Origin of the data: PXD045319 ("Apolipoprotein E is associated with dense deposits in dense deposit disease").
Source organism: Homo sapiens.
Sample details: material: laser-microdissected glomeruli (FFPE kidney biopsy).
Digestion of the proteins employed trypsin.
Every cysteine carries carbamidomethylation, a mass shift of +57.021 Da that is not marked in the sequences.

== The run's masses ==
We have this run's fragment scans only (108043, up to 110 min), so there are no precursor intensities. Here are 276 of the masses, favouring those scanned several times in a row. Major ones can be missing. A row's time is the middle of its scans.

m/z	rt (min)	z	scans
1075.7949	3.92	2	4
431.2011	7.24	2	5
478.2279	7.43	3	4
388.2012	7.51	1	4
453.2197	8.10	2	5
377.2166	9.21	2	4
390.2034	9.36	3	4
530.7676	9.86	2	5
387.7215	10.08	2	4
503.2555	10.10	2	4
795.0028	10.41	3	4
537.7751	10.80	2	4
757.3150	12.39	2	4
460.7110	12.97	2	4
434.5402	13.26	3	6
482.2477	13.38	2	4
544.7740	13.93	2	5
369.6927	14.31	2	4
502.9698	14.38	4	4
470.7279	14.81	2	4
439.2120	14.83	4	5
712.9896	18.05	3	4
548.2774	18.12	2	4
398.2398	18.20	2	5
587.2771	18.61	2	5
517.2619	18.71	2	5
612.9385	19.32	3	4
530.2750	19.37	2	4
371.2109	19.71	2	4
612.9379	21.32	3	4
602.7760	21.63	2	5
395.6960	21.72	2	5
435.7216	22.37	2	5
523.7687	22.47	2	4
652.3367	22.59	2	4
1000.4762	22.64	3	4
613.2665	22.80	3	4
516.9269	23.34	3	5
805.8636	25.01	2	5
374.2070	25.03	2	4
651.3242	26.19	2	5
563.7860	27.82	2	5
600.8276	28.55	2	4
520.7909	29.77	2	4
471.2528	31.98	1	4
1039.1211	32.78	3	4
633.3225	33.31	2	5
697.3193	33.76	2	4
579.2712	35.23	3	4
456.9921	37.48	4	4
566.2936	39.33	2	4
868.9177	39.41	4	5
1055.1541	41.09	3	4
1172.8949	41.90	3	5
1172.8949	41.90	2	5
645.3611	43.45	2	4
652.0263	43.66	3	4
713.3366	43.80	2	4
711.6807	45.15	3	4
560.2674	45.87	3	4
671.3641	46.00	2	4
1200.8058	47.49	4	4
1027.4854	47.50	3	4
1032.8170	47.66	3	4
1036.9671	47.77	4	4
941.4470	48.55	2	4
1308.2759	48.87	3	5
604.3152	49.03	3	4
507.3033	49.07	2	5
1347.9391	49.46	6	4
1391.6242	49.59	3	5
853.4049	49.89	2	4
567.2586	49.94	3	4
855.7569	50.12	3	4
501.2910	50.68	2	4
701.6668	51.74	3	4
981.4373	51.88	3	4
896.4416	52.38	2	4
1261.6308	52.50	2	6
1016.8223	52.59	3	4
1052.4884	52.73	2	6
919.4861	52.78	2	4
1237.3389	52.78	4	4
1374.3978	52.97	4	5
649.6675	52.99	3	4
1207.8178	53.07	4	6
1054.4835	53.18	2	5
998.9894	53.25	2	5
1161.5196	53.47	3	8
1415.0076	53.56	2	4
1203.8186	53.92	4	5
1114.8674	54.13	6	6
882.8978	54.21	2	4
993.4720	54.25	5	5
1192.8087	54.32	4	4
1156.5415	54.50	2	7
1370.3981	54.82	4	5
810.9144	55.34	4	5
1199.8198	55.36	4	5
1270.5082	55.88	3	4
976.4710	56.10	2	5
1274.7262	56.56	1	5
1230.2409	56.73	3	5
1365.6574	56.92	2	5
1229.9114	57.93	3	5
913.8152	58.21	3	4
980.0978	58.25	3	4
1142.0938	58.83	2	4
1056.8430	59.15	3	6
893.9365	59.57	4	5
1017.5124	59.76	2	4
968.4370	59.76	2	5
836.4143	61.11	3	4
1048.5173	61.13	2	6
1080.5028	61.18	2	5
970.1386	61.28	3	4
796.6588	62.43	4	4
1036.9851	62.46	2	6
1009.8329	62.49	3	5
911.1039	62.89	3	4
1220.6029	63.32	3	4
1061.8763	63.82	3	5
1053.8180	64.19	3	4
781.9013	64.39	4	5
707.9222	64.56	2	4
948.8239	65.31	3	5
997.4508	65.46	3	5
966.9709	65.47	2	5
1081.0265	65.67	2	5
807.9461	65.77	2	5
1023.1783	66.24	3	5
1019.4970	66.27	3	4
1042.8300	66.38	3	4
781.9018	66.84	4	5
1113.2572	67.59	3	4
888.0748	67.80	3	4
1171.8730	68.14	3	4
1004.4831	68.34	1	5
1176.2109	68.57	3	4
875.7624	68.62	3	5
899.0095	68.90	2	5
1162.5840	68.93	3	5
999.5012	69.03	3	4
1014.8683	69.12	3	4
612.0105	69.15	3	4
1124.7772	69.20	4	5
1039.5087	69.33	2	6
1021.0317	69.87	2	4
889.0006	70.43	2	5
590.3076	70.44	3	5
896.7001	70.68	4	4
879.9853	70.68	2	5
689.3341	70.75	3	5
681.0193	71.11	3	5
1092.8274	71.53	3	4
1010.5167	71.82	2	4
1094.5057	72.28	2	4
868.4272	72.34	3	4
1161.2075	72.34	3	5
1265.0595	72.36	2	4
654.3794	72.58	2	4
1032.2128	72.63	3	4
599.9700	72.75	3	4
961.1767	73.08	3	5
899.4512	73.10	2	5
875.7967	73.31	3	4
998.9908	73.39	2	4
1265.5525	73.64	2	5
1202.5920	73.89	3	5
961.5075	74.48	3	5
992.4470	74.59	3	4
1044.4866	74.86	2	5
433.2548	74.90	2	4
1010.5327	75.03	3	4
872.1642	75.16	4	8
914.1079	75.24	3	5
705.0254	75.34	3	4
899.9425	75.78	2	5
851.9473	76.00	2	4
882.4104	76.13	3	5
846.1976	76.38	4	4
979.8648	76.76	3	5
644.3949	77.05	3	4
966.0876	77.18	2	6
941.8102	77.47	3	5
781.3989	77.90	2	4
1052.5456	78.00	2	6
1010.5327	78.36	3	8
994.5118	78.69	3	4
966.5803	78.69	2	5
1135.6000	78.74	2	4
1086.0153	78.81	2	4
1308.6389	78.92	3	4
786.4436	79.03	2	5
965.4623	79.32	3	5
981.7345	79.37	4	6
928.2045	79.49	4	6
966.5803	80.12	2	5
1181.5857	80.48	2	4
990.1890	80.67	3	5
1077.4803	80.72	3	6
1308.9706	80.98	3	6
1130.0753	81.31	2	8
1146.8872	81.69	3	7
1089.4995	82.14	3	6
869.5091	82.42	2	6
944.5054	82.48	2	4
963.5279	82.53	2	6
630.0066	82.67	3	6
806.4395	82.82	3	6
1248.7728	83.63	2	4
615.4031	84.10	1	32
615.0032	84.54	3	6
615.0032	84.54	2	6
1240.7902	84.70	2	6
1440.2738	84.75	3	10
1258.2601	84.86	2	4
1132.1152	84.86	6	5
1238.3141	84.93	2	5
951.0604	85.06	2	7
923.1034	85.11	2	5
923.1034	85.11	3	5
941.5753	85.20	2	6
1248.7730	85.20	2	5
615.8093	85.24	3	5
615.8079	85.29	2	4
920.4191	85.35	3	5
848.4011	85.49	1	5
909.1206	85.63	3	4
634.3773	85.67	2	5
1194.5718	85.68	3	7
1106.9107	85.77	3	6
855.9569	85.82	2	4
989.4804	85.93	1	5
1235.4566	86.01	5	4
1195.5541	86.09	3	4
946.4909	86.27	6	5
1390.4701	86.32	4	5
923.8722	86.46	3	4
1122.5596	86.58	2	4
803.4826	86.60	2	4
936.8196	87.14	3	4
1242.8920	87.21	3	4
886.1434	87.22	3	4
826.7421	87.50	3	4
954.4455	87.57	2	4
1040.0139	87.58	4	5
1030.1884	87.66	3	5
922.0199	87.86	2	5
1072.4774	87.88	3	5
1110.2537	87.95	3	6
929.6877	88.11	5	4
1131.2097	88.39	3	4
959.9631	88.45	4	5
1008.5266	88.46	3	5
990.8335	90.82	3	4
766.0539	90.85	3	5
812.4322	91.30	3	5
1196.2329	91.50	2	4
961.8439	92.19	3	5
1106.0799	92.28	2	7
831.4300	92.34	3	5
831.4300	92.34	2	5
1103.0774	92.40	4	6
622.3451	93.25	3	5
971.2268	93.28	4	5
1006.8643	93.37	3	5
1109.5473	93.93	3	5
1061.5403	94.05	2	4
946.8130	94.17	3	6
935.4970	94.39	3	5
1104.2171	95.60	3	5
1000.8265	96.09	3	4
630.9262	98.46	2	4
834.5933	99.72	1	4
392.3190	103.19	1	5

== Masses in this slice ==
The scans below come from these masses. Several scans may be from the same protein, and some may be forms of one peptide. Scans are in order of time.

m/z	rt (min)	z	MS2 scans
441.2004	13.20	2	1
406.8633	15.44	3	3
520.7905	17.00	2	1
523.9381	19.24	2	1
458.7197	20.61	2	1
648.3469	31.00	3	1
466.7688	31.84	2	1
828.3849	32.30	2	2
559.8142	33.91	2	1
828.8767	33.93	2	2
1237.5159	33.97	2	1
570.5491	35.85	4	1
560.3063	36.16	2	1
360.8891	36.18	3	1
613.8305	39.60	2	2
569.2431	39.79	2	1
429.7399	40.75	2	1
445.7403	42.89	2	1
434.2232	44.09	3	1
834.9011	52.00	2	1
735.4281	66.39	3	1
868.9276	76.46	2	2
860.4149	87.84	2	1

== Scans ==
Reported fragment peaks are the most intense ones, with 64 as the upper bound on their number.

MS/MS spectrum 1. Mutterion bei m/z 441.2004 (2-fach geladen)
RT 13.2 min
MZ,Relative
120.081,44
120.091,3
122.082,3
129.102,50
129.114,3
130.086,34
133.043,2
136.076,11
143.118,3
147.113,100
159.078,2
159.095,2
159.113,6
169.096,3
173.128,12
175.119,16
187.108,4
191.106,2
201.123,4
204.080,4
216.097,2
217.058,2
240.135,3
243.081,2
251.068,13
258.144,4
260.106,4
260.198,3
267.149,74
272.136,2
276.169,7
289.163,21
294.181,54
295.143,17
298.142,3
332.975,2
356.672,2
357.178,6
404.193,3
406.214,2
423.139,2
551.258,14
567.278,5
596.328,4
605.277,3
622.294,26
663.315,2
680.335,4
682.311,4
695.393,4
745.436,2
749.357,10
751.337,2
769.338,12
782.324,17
Proposed sequence: VCAFDNR
Confidence in the match: confident, 99%
Assignments:
175.119 → y1
289.163 → y2
404.193 → y3
551.258 → y4
622.294 → y5
782.324 → y6
260.106 → b2
272.136 → y2-NH3
120.081 → immonium F
129.114 → immonium R
133.043 → immonium C(cam)

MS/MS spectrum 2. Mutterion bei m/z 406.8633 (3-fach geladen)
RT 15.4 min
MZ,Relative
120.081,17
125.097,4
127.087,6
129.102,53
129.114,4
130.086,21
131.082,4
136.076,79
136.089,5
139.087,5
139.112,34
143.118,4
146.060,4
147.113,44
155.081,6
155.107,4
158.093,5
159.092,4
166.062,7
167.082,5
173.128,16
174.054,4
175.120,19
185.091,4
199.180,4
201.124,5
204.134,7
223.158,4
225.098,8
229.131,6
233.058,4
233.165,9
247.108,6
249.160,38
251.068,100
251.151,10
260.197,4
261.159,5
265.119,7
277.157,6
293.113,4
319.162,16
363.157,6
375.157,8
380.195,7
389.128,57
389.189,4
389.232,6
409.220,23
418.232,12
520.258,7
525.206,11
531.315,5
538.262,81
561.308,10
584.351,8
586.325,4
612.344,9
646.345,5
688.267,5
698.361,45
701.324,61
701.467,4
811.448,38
Proposed sequence: HVATEYQENK
Confidence in the match: fairly confident, 85%
Assignments:
147.113 → y1
261.159 → y2
131.082 → y2²⁺
409.220 → b4
538.262 → b5
701.324 → b6
129.102 → y1-H2O
130.086 → y1-NH3
520.258 → b5-H2O
136.076 → immonium Y

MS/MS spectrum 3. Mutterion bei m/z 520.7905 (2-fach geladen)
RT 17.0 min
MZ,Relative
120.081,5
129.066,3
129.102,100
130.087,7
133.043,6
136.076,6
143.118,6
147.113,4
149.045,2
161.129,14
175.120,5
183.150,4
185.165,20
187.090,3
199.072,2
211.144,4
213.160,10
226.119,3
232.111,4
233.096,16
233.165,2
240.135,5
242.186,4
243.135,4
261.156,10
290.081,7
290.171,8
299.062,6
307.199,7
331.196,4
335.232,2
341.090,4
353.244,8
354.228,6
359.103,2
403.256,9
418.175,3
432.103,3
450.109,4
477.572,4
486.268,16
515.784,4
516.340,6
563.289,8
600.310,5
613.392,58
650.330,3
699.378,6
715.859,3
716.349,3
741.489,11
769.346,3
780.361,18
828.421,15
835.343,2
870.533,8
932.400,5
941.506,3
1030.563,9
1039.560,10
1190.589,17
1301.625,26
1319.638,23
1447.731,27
Proposed sequence: VLEVNPQNK
Confidence in the match: confident, 99%
Assignments:
147.113 → y1
261.156 → y2
486.268 → y4
600.310 → y5
699.378 → y6
828.421 → y7
941.506 → y8
213.160 → b2
129.102 → y1-H2O
130.087 → y1-NH3
185.165 → a2

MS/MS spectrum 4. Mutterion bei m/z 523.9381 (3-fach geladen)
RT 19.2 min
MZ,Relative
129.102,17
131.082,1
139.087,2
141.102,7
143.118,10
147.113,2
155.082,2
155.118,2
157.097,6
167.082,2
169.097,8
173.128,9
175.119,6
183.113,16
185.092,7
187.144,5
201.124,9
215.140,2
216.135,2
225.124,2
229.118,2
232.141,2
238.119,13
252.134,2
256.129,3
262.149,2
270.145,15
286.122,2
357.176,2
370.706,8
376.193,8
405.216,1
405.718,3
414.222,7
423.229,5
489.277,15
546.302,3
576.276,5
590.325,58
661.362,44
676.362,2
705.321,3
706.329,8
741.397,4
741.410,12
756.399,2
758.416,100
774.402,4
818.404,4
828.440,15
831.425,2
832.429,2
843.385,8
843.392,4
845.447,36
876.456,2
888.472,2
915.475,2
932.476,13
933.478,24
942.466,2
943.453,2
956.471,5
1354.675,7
Proposed sequence: SKGPMIIHCSAGVGR
Confidence in the match: fairly confident, 90%
Assignments:
175.119 → y1
232.141 → y2
546.302 → y6
706.329 → y7
843.392 → y8
956.471 → y9
1354.675 → y13
216.135 → b2
256.129 → b3-NH3
Looks chimeric with: LSSPATLNSR (2+, m/z 523.29): b2 201.124, y2 262.149, y3 376.193, y4 489.277, y5 590.325, y6 661.362, y7 758.416, y8 845.447, y9 932.476

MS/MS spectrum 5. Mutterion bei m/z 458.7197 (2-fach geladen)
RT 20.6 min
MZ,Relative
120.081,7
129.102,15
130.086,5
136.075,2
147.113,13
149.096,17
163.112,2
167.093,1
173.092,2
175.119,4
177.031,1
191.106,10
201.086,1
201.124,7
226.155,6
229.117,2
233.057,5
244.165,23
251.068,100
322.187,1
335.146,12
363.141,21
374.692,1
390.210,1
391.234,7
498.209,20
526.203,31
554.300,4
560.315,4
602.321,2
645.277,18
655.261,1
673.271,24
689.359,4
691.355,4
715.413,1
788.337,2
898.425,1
Proposed sequence: (pyro)-QGGHYFPK
Confidence in the match: confident, 99%
Assignments:
147.113 → y1
244.165 → y2
391.234 → y3
554.300 → y4
691.355 → y5
374.692 → y6²⁺
363.141 → b4
526.203 → b5
673.271 → b6
129.102 → y1-H2O
130.086 → y1-NH3
226.155 → y2-H2O
655.261 → b6-H2O
335.146 → a4
498.209 → a5
645.277 → a6
120.081 → immonium F
136.075 → immonium Y

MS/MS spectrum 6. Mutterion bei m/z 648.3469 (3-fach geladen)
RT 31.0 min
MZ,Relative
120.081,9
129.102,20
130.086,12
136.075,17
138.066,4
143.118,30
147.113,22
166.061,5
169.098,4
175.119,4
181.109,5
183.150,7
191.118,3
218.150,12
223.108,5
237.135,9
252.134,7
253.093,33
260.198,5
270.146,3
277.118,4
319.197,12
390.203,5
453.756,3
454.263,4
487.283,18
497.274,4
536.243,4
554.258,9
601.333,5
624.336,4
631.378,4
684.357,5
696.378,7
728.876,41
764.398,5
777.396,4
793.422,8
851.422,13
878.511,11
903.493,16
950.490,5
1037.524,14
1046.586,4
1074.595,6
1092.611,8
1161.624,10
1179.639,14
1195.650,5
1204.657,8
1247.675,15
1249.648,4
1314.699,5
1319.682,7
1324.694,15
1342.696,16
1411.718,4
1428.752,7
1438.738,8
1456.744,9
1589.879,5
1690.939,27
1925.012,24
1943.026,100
Proposed sequence: HDTSLK(me)PISVSYNPATAK
Confidence in the match: fairly confident, 90%
Assignments:
147.113 → y1
218.150 → y2
319.197 → y3
487.283 → y5
601.333 → y6
764.398 → y7
851.422 → y8
950.490 → y9
1037.524 → y10
1247.675 → y12
624.336 → y12²⁺
1589.879 → y15
1690.939 → y16
903.493 → y17²⁺
253.093 → b2
554.258 → b5
696.378 → b6
793.422 → b7
453.756 → b8²⁺
497.274 → b9²⁺
1092.611 → b10
1179.639 → b11
1342.696 → b12
1456.744 → b13
728.876 → b13²⁺
777.396 → b14²⁺
129.102 → y1-H2O
130.086 → y1-NH3
536.243 → b5-H2O
1074.595 → b10-H2O
1161.624 → b11-H2O
1324.694 → b12-H2O
1438.738 → b13-H2O
1314.699 → a12
1428.752 → a13
1943.026 → parent
169.098 → internal PA
252.134 → internal PAT-H2O
270.146 → internal PAT
136.075 → immonium Y

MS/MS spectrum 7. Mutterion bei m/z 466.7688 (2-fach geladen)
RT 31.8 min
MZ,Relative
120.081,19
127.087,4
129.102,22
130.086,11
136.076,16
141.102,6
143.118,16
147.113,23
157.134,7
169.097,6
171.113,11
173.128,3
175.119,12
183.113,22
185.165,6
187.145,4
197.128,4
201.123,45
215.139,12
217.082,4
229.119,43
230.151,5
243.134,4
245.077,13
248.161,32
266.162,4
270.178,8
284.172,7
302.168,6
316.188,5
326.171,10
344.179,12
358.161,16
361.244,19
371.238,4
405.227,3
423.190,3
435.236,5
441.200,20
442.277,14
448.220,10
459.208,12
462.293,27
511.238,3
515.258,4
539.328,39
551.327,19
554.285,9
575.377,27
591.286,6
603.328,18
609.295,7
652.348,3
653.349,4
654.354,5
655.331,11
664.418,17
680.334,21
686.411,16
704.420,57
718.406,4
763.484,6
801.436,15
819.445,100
Proposed sequence: IDETLTIK
Confidence in the match: confident, 98%
Assignments:
147.113 → y1
361.244 → y3
575.377 → y5
704.420 → y6
819.445 → y7
229.119 → b2
358.161 → b3
459.208 → b4
129.102 → y1-H2O
130.086 → y1-NH3
686.411 → y6-H2O
801.436 → y7-H2O
441.200 → b4-H2O
554.285 → b5-H2O
655.331 → b6-H2O
201.123 → a2
187.145 → internal TL-CO
197.128 → internal TL-H2O
215.139 → internal TL
217.082 → internal DE-CO
245.077 → internal DE
316.188 → internal TLT
326.171 → internal ETL-H2O
344.179 → internal ETL

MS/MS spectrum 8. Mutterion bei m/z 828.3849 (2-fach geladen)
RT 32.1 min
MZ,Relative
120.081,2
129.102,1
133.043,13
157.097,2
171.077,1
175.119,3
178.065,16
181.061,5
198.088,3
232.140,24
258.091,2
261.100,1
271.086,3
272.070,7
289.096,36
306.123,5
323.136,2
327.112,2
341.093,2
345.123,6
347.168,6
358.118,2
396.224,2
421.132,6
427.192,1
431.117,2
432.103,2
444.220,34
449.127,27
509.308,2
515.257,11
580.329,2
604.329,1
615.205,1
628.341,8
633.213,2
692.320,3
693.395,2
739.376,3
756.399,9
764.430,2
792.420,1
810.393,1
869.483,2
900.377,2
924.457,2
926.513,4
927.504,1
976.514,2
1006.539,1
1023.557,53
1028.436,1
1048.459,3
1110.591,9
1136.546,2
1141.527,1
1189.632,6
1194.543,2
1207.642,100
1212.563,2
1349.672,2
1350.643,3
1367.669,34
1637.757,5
Proposed sequence: CQCPSPGLQLAPDGR
Confidence in the match: confident, 99%
Assignments:
175.119 → y1
232.140 → y2
347.168 → y3
444.220 → y4
515.257 → y5
628.341 → y6
756.399 → y7
869.483 → y8
926.513 → y9
1023.557 → y10
1110.591 → y11
1207.642 → y12
604.329 → y12²⁺
1367.669 → y13
289.096 → b2
449.127 → b3
633.213 → b5
900.377 → b8
1028.436 → b9
427.192 → y4-NH3
739.376 → y7-NH3
1006.539 → y10-NH3
1189.632 → y12-H2O
1349.672 → y13-H2O
1350.643 → y13-NH3
271.086 → b2-H2O
272.070 → b2-NH3
431.117 → b3-H2O
432.103 → b3-NH3
615.205 → b5-H2O
1194.543 → b11-H2O
133.043 → a1
261.100 → a2
421.132 → a3
258.091 → internal CP
327.112 → internal CPS-H2O
345.123 → internal CPS
396.224 → internal PGLQ
509.308 → internal PGLQL

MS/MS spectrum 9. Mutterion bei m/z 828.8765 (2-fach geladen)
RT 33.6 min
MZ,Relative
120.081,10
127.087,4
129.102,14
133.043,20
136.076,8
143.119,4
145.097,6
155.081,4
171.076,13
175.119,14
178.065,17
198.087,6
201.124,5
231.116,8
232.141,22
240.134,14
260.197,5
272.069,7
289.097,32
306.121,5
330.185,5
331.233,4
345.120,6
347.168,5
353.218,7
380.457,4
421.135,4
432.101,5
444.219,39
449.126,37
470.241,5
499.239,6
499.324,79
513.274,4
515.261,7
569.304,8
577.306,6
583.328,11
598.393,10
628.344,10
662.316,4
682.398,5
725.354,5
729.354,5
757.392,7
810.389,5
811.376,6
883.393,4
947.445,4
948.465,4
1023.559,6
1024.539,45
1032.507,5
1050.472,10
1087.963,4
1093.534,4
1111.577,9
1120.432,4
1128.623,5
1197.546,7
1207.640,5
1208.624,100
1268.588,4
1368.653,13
Relative to scan 8, the neutral mass is about 0.98 Da heavier. The peaks in common include that scan's b2, b3, y1, y2, y3, y4, y5 and y6. Moved by the same mass: that scan's y7 to 757.392, y10 to 1024.539, y11 to 1111.577, y12 to 1208.624, y13 to 1368.653.
Proposed sequence: CQCPSPGLQ(deam)LAPDGR
Confidence in the match: confident, 98%
Assignments:
175.119 → y1
232.141 → y2
347.168 → y3
444.219 → y4
515.261 → y5
628.344 → y6
757.392 → y7
1024.539 → y10
1111.577 → y11
1208.624 → y12
1368.653 → y13
289.097 → b2
449.126 → b3
272.069 → b2-NH3
432.101 → b3-NH3
133.043 → a1
421.135 → a3
127.087 → internal PG-CO
155.081 → internal PG
345.120 → internal CPS

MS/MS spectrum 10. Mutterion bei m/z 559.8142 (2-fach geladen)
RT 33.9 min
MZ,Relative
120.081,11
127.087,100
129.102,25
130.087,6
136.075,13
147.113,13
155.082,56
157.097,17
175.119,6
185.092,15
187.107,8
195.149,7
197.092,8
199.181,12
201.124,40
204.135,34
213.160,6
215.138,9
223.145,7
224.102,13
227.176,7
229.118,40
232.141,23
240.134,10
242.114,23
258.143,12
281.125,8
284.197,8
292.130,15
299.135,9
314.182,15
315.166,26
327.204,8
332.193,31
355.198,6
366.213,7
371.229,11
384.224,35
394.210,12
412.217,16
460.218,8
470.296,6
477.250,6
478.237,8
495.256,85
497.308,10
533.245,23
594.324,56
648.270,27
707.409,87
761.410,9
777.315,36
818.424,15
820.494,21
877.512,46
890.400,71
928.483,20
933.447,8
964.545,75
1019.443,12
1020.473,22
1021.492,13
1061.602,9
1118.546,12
Proposed sequence: GPSGLLVYQGK
Confidence in the match: confident, 99%
Assignments:
147.113 → y1
204.135 → y2
332.193 → y3
495.256 → y4
594.324 → y5
707.409 → y6
820.494 → y7
877.512 → y8
964.545 → y9
1061.602 → y10
155.082 → b2
242.114 → b3
299.135 → b4
412.217 → b5
129.102 → y1-H2O
130.087 → y1-NH3
187.107 → y2-NH3
314.182 → y3-H2O
315.166 → y3-NH3
224.102 → b3-H2O
281.125 → b4-H2O
394.210 → b5-H2O
127.087 → a2
384.224 → a5
157.097 → internal PS-CO
185.092 → internal PS
199.181 → internal LL-CO
213.160 → internal LV
227.176 → internal LL
240.134 → internal SGL-H2O
258.143 → internal SGL
284.197 → internal GLL
292.130 → internal YQ
355.198 → internal PSGL
371.229 → internal SGLL
136.075 → immonium Y

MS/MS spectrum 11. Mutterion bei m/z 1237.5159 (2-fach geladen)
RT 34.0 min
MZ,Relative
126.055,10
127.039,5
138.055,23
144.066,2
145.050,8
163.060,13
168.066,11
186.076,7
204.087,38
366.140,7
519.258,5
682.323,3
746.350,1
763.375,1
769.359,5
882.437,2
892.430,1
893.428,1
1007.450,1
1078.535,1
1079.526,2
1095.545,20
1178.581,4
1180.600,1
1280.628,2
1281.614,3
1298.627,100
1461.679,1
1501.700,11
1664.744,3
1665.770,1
Proposed sequence: VN(HexNAc2Hex6)ISYWEGK
Confidence in the match: fairly confident, 90%
Assignments:
519.258 → y4
682.323 → y5
769.359 → y6
882.437 → y7
763.375 → b6
892.430 → b7
746.350 → b6-NH3
138.055 → oxonium HexNAc fragment
144.066 → oxonium HexNAc fragment
168.066 → oxonium HexNAc-2H2O
186.076 → oxonium HexNAc-H2O
204.087 → oxonium HexNAc
366.140 → oxonium HexHexNAc
1095.545 → Y0
1298.627 → Y1
1501.700 → Y2
893.428 → b7+i

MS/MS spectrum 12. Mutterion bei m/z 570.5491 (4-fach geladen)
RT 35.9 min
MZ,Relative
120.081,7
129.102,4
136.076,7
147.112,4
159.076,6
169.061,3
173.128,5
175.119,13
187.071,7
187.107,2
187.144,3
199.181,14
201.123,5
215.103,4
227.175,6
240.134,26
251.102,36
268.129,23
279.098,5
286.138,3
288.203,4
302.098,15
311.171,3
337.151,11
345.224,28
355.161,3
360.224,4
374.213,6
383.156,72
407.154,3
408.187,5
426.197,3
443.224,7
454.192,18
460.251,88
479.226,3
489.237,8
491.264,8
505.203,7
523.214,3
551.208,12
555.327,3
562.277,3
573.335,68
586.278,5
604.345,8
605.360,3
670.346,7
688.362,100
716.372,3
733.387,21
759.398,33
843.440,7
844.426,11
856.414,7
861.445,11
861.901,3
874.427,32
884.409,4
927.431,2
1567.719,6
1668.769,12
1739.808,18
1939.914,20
Proposed sequence: ILISLATGHREEGGENLDQAR
Confidence in the match: fairly confident, 90%
Assignments:
175.119 → y1
374.213 → y3
489.237 → y4
716.372 → y6
1567.719 → y14
1668.769 → y15
1739.808 → y16
1939.914 → y18
227.175 → b2
861.901 → y16-NH3²⁺
199.181 → a2
Looks chimeric with: DYQELMNVK (2+, m/z 570.27): y1 147.112, b2 279.098, y3 360.224, b3 407.154, y4 491.264, y5 604.345, y6 733.387, y7 861.445

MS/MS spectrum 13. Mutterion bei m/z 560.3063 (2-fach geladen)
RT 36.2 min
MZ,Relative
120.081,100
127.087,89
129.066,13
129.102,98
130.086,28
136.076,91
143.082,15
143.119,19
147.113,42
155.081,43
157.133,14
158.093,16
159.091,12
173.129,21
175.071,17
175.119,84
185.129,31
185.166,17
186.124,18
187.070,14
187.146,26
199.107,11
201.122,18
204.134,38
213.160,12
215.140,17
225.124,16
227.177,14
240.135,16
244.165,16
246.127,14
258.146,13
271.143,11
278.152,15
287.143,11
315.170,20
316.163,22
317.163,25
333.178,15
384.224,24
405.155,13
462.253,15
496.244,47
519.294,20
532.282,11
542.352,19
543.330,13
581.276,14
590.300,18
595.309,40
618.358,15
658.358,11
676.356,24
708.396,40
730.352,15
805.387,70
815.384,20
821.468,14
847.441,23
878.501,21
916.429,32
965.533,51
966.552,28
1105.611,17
Relative to scan 10, the neutral mass is about 0.98 Da heavier. Recurring here: that scan's b2, y1 and y2. Shifted by that mass: scan 10's y3 to 333.178, y4 to 496.244, y5 to 595.309, y6 to 708.396, y7 to 821.468.
Proposed sequence: GPSGLLVYQ(deam)GK
Confidence in the match: confident, 99%
Assignments:
147.113 → y1
204.134 → y2
333.178 → y3
496.244 → y4
595.309 → y5
708.396 → y6
821.468 → y7
878.501 → y8
965.533 → y9
155.081 → b2
129.102 → y1-H2O
130.086 → y1-NH3
186.124 → y2-H2O
127.087 → a2
240.135 → internal SGL-H2O
258.146 → internal SGL
136.076 → immonium Y

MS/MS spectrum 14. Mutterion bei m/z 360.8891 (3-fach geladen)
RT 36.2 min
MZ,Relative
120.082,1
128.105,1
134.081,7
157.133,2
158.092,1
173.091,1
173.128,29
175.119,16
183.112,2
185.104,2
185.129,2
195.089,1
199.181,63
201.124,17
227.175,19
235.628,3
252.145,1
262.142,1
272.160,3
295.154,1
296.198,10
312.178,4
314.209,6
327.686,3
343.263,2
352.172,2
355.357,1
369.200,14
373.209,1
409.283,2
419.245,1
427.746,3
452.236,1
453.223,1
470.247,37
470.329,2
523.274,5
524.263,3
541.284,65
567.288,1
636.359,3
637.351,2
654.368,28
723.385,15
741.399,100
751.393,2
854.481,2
Relative to scan 12, this peptide measures about 1198.52 Da lighter. Shared peaks include that scan's b2 and y1. Moved by the same mass: scan 12's y14 to 369.200 (y3 here), y15 to 470.247 (y4 here), y16 to 541.284 (y5 here), y18 to 741.399 (y7 here).
Proposed sequence: ILISLATGHR
Confidence in the match: confident, 99%
Assignments:
175.119 → y1
312.178 → y2
369.200 → y3
185.104 → y3²⁺
470.247 → y4
235.628 → y4²⁺
541.284 → y5
654.368 → y6
327.686 → y6²⁺
741.399 → y7
854.481 → y8
427.746 → y8²⁺
227.175 → b2
158.092 → y1-NH3
295.154 → y2-NH3
352.172 → y3-NH3
452.236 → y4-H2O
453.223 → y4-NH3
523.274 → y5-H2O
524.263 → y5-NH3
262.142 → y5-H2O²⁺
636.359 → y6-H2O
723.385 → y7-H2O
409.283 → b4-H2O
199.181 → a2
157.133 → internal LA-CO
173.091 → internal AT
173.128 → internal IS-CO
183.112 → internal IS-H2O
185.129 → internal LA
195.089 → internal GH
201.124 → internal IS
272.160 → internal SLA
296.198 → internal LIS-H2O
314.209 → internal LIS
373.209 → internal SLAT

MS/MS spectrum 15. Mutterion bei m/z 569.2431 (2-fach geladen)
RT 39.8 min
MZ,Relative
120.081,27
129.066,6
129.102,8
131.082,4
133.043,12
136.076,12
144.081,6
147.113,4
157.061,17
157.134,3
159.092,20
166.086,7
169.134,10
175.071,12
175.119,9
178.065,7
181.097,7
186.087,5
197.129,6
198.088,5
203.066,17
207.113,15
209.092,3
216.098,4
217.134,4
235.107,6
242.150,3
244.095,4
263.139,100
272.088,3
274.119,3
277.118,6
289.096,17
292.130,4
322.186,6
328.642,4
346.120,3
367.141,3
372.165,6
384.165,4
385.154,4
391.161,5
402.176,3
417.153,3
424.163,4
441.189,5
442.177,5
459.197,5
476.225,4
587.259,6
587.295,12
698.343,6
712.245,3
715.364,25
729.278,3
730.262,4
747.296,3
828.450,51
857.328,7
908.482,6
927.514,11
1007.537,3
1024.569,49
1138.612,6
Proposed sequence: QSWGQCQPF
Confidence in the match: confident, 99%
Assignments:
166.086 → y1
263.139 → y2
216.098 → b2
402.176 → b3
459.197 → b4
587.259 → b5
747.296 → b6
198.088 → b2-H2O
384.165 → b3-H2O
385.154 → b3-NH3
441.189 → b4-H2O
442.177 → b4-NH3
729.278 → b6-H2O
730.262 → b6-NH3
857.328 → b7-H2O
346.120 → internal GQC
372.165 → internal WGQ
417.153 → internal QCQ
120.081 → immonium F
133.043 → immonium C(cam)
159.092 → immonium W

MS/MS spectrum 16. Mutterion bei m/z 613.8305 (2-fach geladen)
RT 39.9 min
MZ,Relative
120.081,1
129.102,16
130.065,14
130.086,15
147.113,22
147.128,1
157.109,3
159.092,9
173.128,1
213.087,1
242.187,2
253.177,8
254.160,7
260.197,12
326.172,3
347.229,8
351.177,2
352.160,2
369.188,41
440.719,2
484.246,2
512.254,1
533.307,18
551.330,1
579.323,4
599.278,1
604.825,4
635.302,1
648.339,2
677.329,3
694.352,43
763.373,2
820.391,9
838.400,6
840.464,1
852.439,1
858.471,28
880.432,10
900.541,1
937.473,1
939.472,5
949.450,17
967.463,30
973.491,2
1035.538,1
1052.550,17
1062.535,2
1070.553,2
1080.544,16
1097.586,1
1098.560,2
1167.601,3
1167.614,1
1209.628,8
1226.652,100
Proposed sequence: RPDPIDWSLK
Confidence in the match: confident, 99%
Assignments:
147.113 → y1
260.197 → y2
347.229 → y3
533.307 → y4
648.339 → y5
858.471 → y7
973.491 → y8
1070.553 → y9
254.160 → b2
369.188 → b3
579.323 → b5
694.352 → b6
880.432 → b7
440.719 → b7²⁺
967.463 → b8
1080.544 → b9
129.102 → y1-H2O
130.086 → y1-NH3
242.187 → y2-H2O
840.464 → y7-H2O
1052.550 → y9-H2O
351.177 → b3-H2O
352.160 → b3-NH3
677.329 → b6-NH3
949.450 → b8-H2O
1062.535 → b9-H2O
551.330 → a5
852.439 → a7
939.472 → a8
604.825 → parent-H2O²⁺
1226.652 → parent
213.087 → internal PD
326.172 → internal DPI
512.254 → internal PIDW
599.278 → internal PIDWS
159.092 → immonium W

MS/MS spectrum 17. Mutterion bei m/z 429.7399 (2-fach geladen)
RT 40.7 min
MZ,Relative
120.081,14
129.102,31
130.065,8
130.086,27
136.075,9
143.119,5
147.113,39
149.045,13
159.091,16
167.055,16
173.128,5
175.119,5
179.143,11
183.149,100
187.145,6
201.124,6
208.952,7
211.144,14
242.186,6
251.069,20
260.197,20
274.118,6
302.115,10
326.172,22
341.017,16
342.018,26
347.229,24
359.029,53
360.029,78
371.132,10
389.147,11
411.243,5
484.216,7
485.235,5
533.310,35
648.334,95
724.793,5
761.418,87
Against scan 16, this peptide measures about 368.18 Da lighter. Shared peaks include that scan's y1, y2, y3, y4 and y5. Shifted by that mass: scan 16's b5 to 211.144 (b2 here), b6 to 326.172 (b3 here).
Proposed sequence: PIDWSLK
Confidence in the match: confident, 99%
Assignments:
147.113 → y1
260.197 → y2
347.229 → y3
533.310 → y4
648.334 → y5
761.418 → y6
211.144 → b2
326.172 → b3
129.102 → y1-H2O
130.086 → y1-NH3
242.186 → y2-H2O
183.149 → a2
173.128 → internal SL-CO
201.124 → internal SL
274.118 → internal WS
302.115 → internal DW
371.132 → internal DWS-H2O
389.147 → internal DWS
159.091 → immonium W

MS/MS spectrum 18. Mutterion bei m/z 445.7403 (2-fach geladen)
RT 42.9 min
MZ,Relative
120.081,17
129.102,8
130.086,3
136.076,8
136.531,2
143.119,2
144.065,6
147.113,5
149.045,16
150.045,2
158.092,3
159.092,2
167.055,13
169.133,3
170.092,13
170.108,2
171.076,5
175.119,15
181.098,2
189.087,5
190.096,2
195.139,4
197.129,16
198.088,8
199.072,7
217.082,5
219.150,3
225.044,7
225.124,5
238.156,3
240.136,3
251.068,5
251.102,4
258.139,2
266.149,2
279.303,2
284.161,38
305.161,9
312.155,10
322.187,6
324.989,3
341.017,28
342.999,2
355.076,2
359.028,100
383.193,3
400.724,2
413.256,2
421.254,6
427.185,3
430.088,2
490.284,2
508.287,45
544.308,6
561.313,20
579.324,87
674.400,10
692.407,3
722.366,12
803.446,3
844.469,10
Proposed sequence: (pyro)-QSIYIQR
Confidence in the match: doubtful, 35%
Assignments:
175.119 → y1
579.324 → y4
692.407 → y5
199.072 → b2
312.155 → b3
158.092 → y1-NH3
561.313 → y4-H2O
171.076 → a2
284.161 → a3
136.076 → immonium Y

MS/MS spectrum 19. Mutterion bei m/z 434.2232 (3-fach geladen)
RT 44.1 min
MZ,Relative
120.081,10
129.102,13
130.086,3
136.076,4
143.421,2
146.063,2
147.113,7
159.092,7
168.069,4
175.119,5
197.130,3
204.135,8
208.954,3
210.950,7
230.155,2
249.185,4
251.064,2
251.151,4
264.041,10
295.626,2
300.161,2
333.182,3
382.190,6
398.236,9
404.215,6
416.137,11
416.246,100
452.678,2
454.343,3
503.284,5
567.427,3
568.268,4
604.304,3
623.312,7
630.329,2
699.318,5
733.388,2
Proposed sequence: MLHWMVVAEGK
Confidence in the match: confident, 99%
Assignments:
147.113 → y1
204.135 → y2
333.182 → y3
404.215 → y4
503.284 → y5
733.388 → y7
382.190 → b3
568.268 → b4
699.318 → b5
129.102 → y1-H2O
130.086 → y1-NH3
159.092 → immonium W

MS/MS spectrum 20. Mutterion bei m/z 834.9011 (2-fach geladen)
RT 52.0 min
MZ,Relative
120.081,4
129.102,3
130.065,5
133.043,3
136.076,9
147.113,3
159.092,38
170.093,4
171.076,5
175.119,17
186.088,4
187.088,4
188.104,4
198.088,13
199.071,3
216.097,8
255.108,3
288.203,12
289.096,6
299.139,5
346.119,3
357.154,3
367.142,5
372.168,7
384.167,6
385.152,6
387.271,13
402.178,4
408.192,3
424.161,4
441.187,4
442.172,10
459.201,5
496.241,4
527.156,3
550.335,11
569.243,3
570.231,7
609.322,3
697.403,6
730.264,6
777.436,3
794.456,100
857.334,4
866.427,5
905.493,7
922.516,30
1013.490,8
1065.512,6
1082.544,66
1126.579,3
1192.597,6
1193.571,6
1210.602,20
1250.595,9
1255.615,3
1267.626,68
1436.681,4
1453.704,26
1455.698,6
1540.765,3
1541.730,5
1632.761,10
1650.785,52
Compared with scan 15, this peptide measures about 531.32 Da heavier. The peaks in common include scan 15's b2, b3 and b4. Moved by the same mass: scan 15's y1 to 697.403 (y5 here), y2 to 794.456 (y6 here).
Proposed sequence: QSWGQCQPFYVLR
Confidence in the match: confident, 99%
Assignments:
175.119 → y1
288.203 → y2
387.271 → y3
550.335 → y4
697.403 → y5
794.456 → y6
922.516 → y7
1082.544 → y8
1210.602 → y9
1267.626 → y10
1453.704 → y11
216.097 → b2
402.178 → b3
459.201 → b4
777.436 → y6-NH3
905.493 → y7-NH3
1065.512 → y8-NH3
1193.571 → y9-NH3
1250.595 → y10-NH3
1436.681 → y11-NH3
198.088 → b2-H2O
199.071 → b2-NH3
384.167 → b3-H2O
385.152 → b3-NH3
441.187 → b4-H2O
442.172 → b4-NH3
569.243 → b5-H2O
570.231 → b5-NH3
730.264 → b6-NH3
857.334 → b7-H2O
188.104 → a2
186.088 → internal GQ
289.096 → internal QC
346.119 → internal GQC
372.168 → internal WGQ
408.192 → internal PFY
120.081 → immonium F
133.043 → immonium C(cam)
136.076 → immonium Y
159.092 → immonium W

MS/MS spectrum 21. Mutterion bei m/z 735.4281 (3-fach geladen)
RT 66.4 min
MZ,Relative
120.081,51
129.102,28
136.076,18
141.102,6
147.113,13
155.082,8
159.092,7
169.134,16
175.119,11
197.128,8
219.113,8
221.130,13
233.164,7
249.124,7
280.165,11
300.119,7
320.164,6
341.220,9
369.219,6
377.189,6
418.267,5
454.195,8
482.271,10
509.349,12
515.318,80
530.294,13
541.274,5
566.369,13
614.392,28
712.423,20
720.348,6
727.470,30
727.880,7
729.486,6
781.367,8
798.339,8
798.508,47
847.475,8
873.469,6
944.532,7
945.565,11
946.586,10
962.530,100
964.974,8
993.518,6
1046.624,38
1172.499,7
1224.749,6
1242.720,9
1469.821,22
Proposed sequence: KGPLIGPPSDPVTFAIVPTGIK
Confidence in the match: confident, 99%
Assignments:
147.113 → y1
418.267 → y4
515.318 → y5
614.392 → y6
727.470 → y7
798.508 → y8
1046.624 → y10
509.349 → b5
566.369 → b6
962.530 → b10
530.294 → b11²⁺
944.532 → b19²⁺
129.102 → y1-H2O
155.082 → internal GP
169.134 → internal PV-CO
197.128 → internal PV
219.113 → internal FA
221.130 → internal TF-CO
249.124 → internal TF
300.119 → internal PSD
120.081 → immonium F

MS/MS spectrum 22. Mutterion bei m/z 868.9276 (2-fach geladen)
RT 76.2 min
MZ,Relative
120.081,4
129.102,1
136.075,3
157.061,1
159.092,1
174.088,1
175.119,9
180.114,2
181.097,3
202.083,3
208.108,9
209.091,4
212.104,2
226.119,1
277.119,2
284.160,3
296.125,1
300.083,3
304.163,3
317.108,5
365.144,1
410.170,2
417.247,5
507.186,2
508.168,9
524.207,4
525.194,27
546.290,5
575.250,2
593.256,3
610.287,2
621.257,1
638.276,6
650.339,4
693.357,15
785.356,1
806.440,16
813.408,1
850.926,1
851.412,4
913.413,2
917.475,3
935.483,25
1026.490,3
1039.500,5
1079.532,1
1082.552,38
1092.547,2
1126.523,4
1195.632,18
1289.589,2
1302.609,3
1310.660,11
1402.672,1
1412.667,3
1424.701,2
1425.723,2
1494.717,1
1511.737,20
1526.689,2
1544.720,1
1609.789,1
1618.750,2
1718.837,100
Proposed sequence: QPSNDLFEIFEIER
Confidence in the match: confident, 99%
Assignments:
175.119 → y1
304.163 → y2
417.247 → y3
546.290 → y4
693.357 → y5
806.440 → y6
935.483 → y7
1082.552 → y8
1195.632 → y9
1310.660 → y10
1424.701 → y11
1511.737 → y12
226.119 → b2
917.475 → y7-H2O
1494.717 → y12-NH3
208.108 → b2-H2O
209.091 → b2-NH3
296.125 → b3-NH3
410.170 → b4-NH3
524.207 → b5-H2O
525.194 → b5-NH3
638.276 → b6-NH3
785.356 → b7-NH3
913.413 → b8-H2O
1026.490 → b9-H2O
1302.609 → b11-H2O
1544.720 → b13-H2O
174.088 → internal SN-CO
202.083 → internal SN
277.119 → internal FE
317.108 → internal SND
120.081 → immonium F
Looks chimeric with: STLINSLFLTDLYSPEYPGPSHR (3+, m/z 869.77): y6 650.339, y9 1039.500, y10 1126.523, y11 1289.589, y12 1402.672, y14 1618.750

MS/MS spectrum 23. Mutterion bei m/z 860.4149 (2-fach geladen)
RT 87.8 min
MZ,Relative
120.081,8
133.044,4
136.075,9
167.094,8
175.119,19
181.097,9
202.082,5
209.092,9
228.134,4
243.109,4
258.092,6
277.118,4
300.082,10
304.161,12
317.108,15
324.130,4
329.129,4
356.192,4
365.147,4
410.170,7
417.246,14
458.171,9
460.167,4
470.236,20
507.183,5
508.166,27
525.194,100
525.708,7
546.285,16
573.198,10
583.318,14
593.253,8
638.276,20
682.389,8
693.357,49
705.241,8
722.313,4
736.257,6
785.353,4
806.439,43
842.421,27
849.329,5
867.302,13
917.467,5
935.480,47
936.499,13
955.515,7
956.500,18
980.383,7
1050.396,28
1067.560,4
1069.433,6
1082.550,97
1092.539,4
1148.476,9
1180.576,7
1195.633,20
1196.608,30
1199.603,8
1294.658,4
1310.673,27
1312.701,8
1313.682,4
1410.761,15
Compared with scan 22, this peptide measures about 17.03 Da lighter. The peaks in common include scan 22's y3, y4, y5, y6, y7, y8, y9 and y10. Moved by the same mass: scan 22's b2 to 209.092.
Proposed sequence: (pyro)-QPSNDLFEIFEIER
Confidence in the match: confident, 99%
Assignments:
175.119 → y1
304.161 → y2
417.246 → y3
546.285 → y4
693.357 → y5
806.439 → y6
935.480 → y7
1082.550 → y8
1195.633 → y9
1310.673 → y10
209.092 → b2
410.170 → b4
525.194 → b5
638.276 → b6
785.353 → b7
917.467 → y7-H2O
507.183 → b5-H2O
508.166 → b5-NH3
181.097 → a2
202.082 → internal SN
277.118 → internal FE
317.108 → internal SND
120.081 → immonium F

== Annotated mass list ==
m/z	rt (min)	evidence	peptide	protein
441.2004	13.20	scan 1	VCAFDNR	GIMAP1
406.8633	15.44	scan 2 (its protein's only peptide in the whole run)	HVATEYQENK	KIF4A (rests on one peptide)
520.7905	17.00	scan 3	VLEVNPQNK	FKBP5
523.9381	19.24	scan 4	SKGPMIIHCSAGVGR	PTPRO
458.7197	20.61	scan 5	(pyro)-QGGHYFPK	GATM
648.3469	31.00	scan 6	HDTSLK(me)PISVSYNPATAK	CA1
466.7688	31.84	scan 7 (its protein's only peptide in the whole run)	IDETLTIK	FGD6 (rests on one peptide)
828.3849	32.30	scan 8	CQCPSPGLQLAPDGR	NPNT
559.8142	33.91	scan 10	GPSGLLVYQGK	CYB5R3
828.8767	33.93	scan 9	CQCPSPGLQ(deam)LAPDGR	NPNT
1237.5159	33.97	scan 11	VN(HexNAc2Hex6)ISYWEGK	PTPRO
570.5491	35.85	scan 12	ILISLATGHREEGGENLDQAR	ANXA6
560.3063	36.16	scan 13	GPSGLLVYQ(deam)GK	CYB5R3
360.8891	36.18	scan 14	ILISLATGHR	ANXA6
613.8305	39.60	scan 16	RPDPIDWSLK	GATM
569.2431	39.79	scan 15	QSWGQCQPF	a variant or close relative of NPNT
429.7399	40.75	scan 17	PIDWSLK	GATM
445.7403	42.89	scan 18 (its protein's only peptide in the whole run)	(pyro)-QSIYIQR (only a guess)	ZNF814 (or a close relative), if the peptide is right (rests on one peptide)
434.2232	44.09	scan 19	MLHWMVVAEGK	PTPRO
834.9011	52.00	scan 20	QSWGQCQPFYVLR	a variant or close relative of NPNT
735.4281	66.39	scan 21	KGPLIGPPSDPVTFAIVPTGIK	PTPRO
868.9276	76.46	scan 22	QPSNDLFEIFEIER	NPNT
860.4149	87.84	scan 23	(pyro)-QPSNDLFEIFEIER	NPNT

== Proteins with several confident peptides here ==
- Scans 4, 11, 19 and 21: 4 peptides of Receptor-type tyrosine-protein phosphatase O (PTPRO, Q16827). These scans cover residues 153-161, 513-534, 665-675 and 1128-1142 of its 1216 residues.
- Scans 5, 16 and 17: 3 peptides of Glycine amidinotransferase, mitochondrial (GATM, P50440). These scans cover residues 110-117 and 143-152 of its 423 residues.
- Scans 8, 9, 15, 20, 22 and 23: 4 peptides of Nephronectin (NPNT, Q6UXI9) or of its close relatives.
- Scans 12 and 14: 2 peptides of Annexin A6 (ANXA6, P08133). These scans cover residues 500-520 of its 673 residues.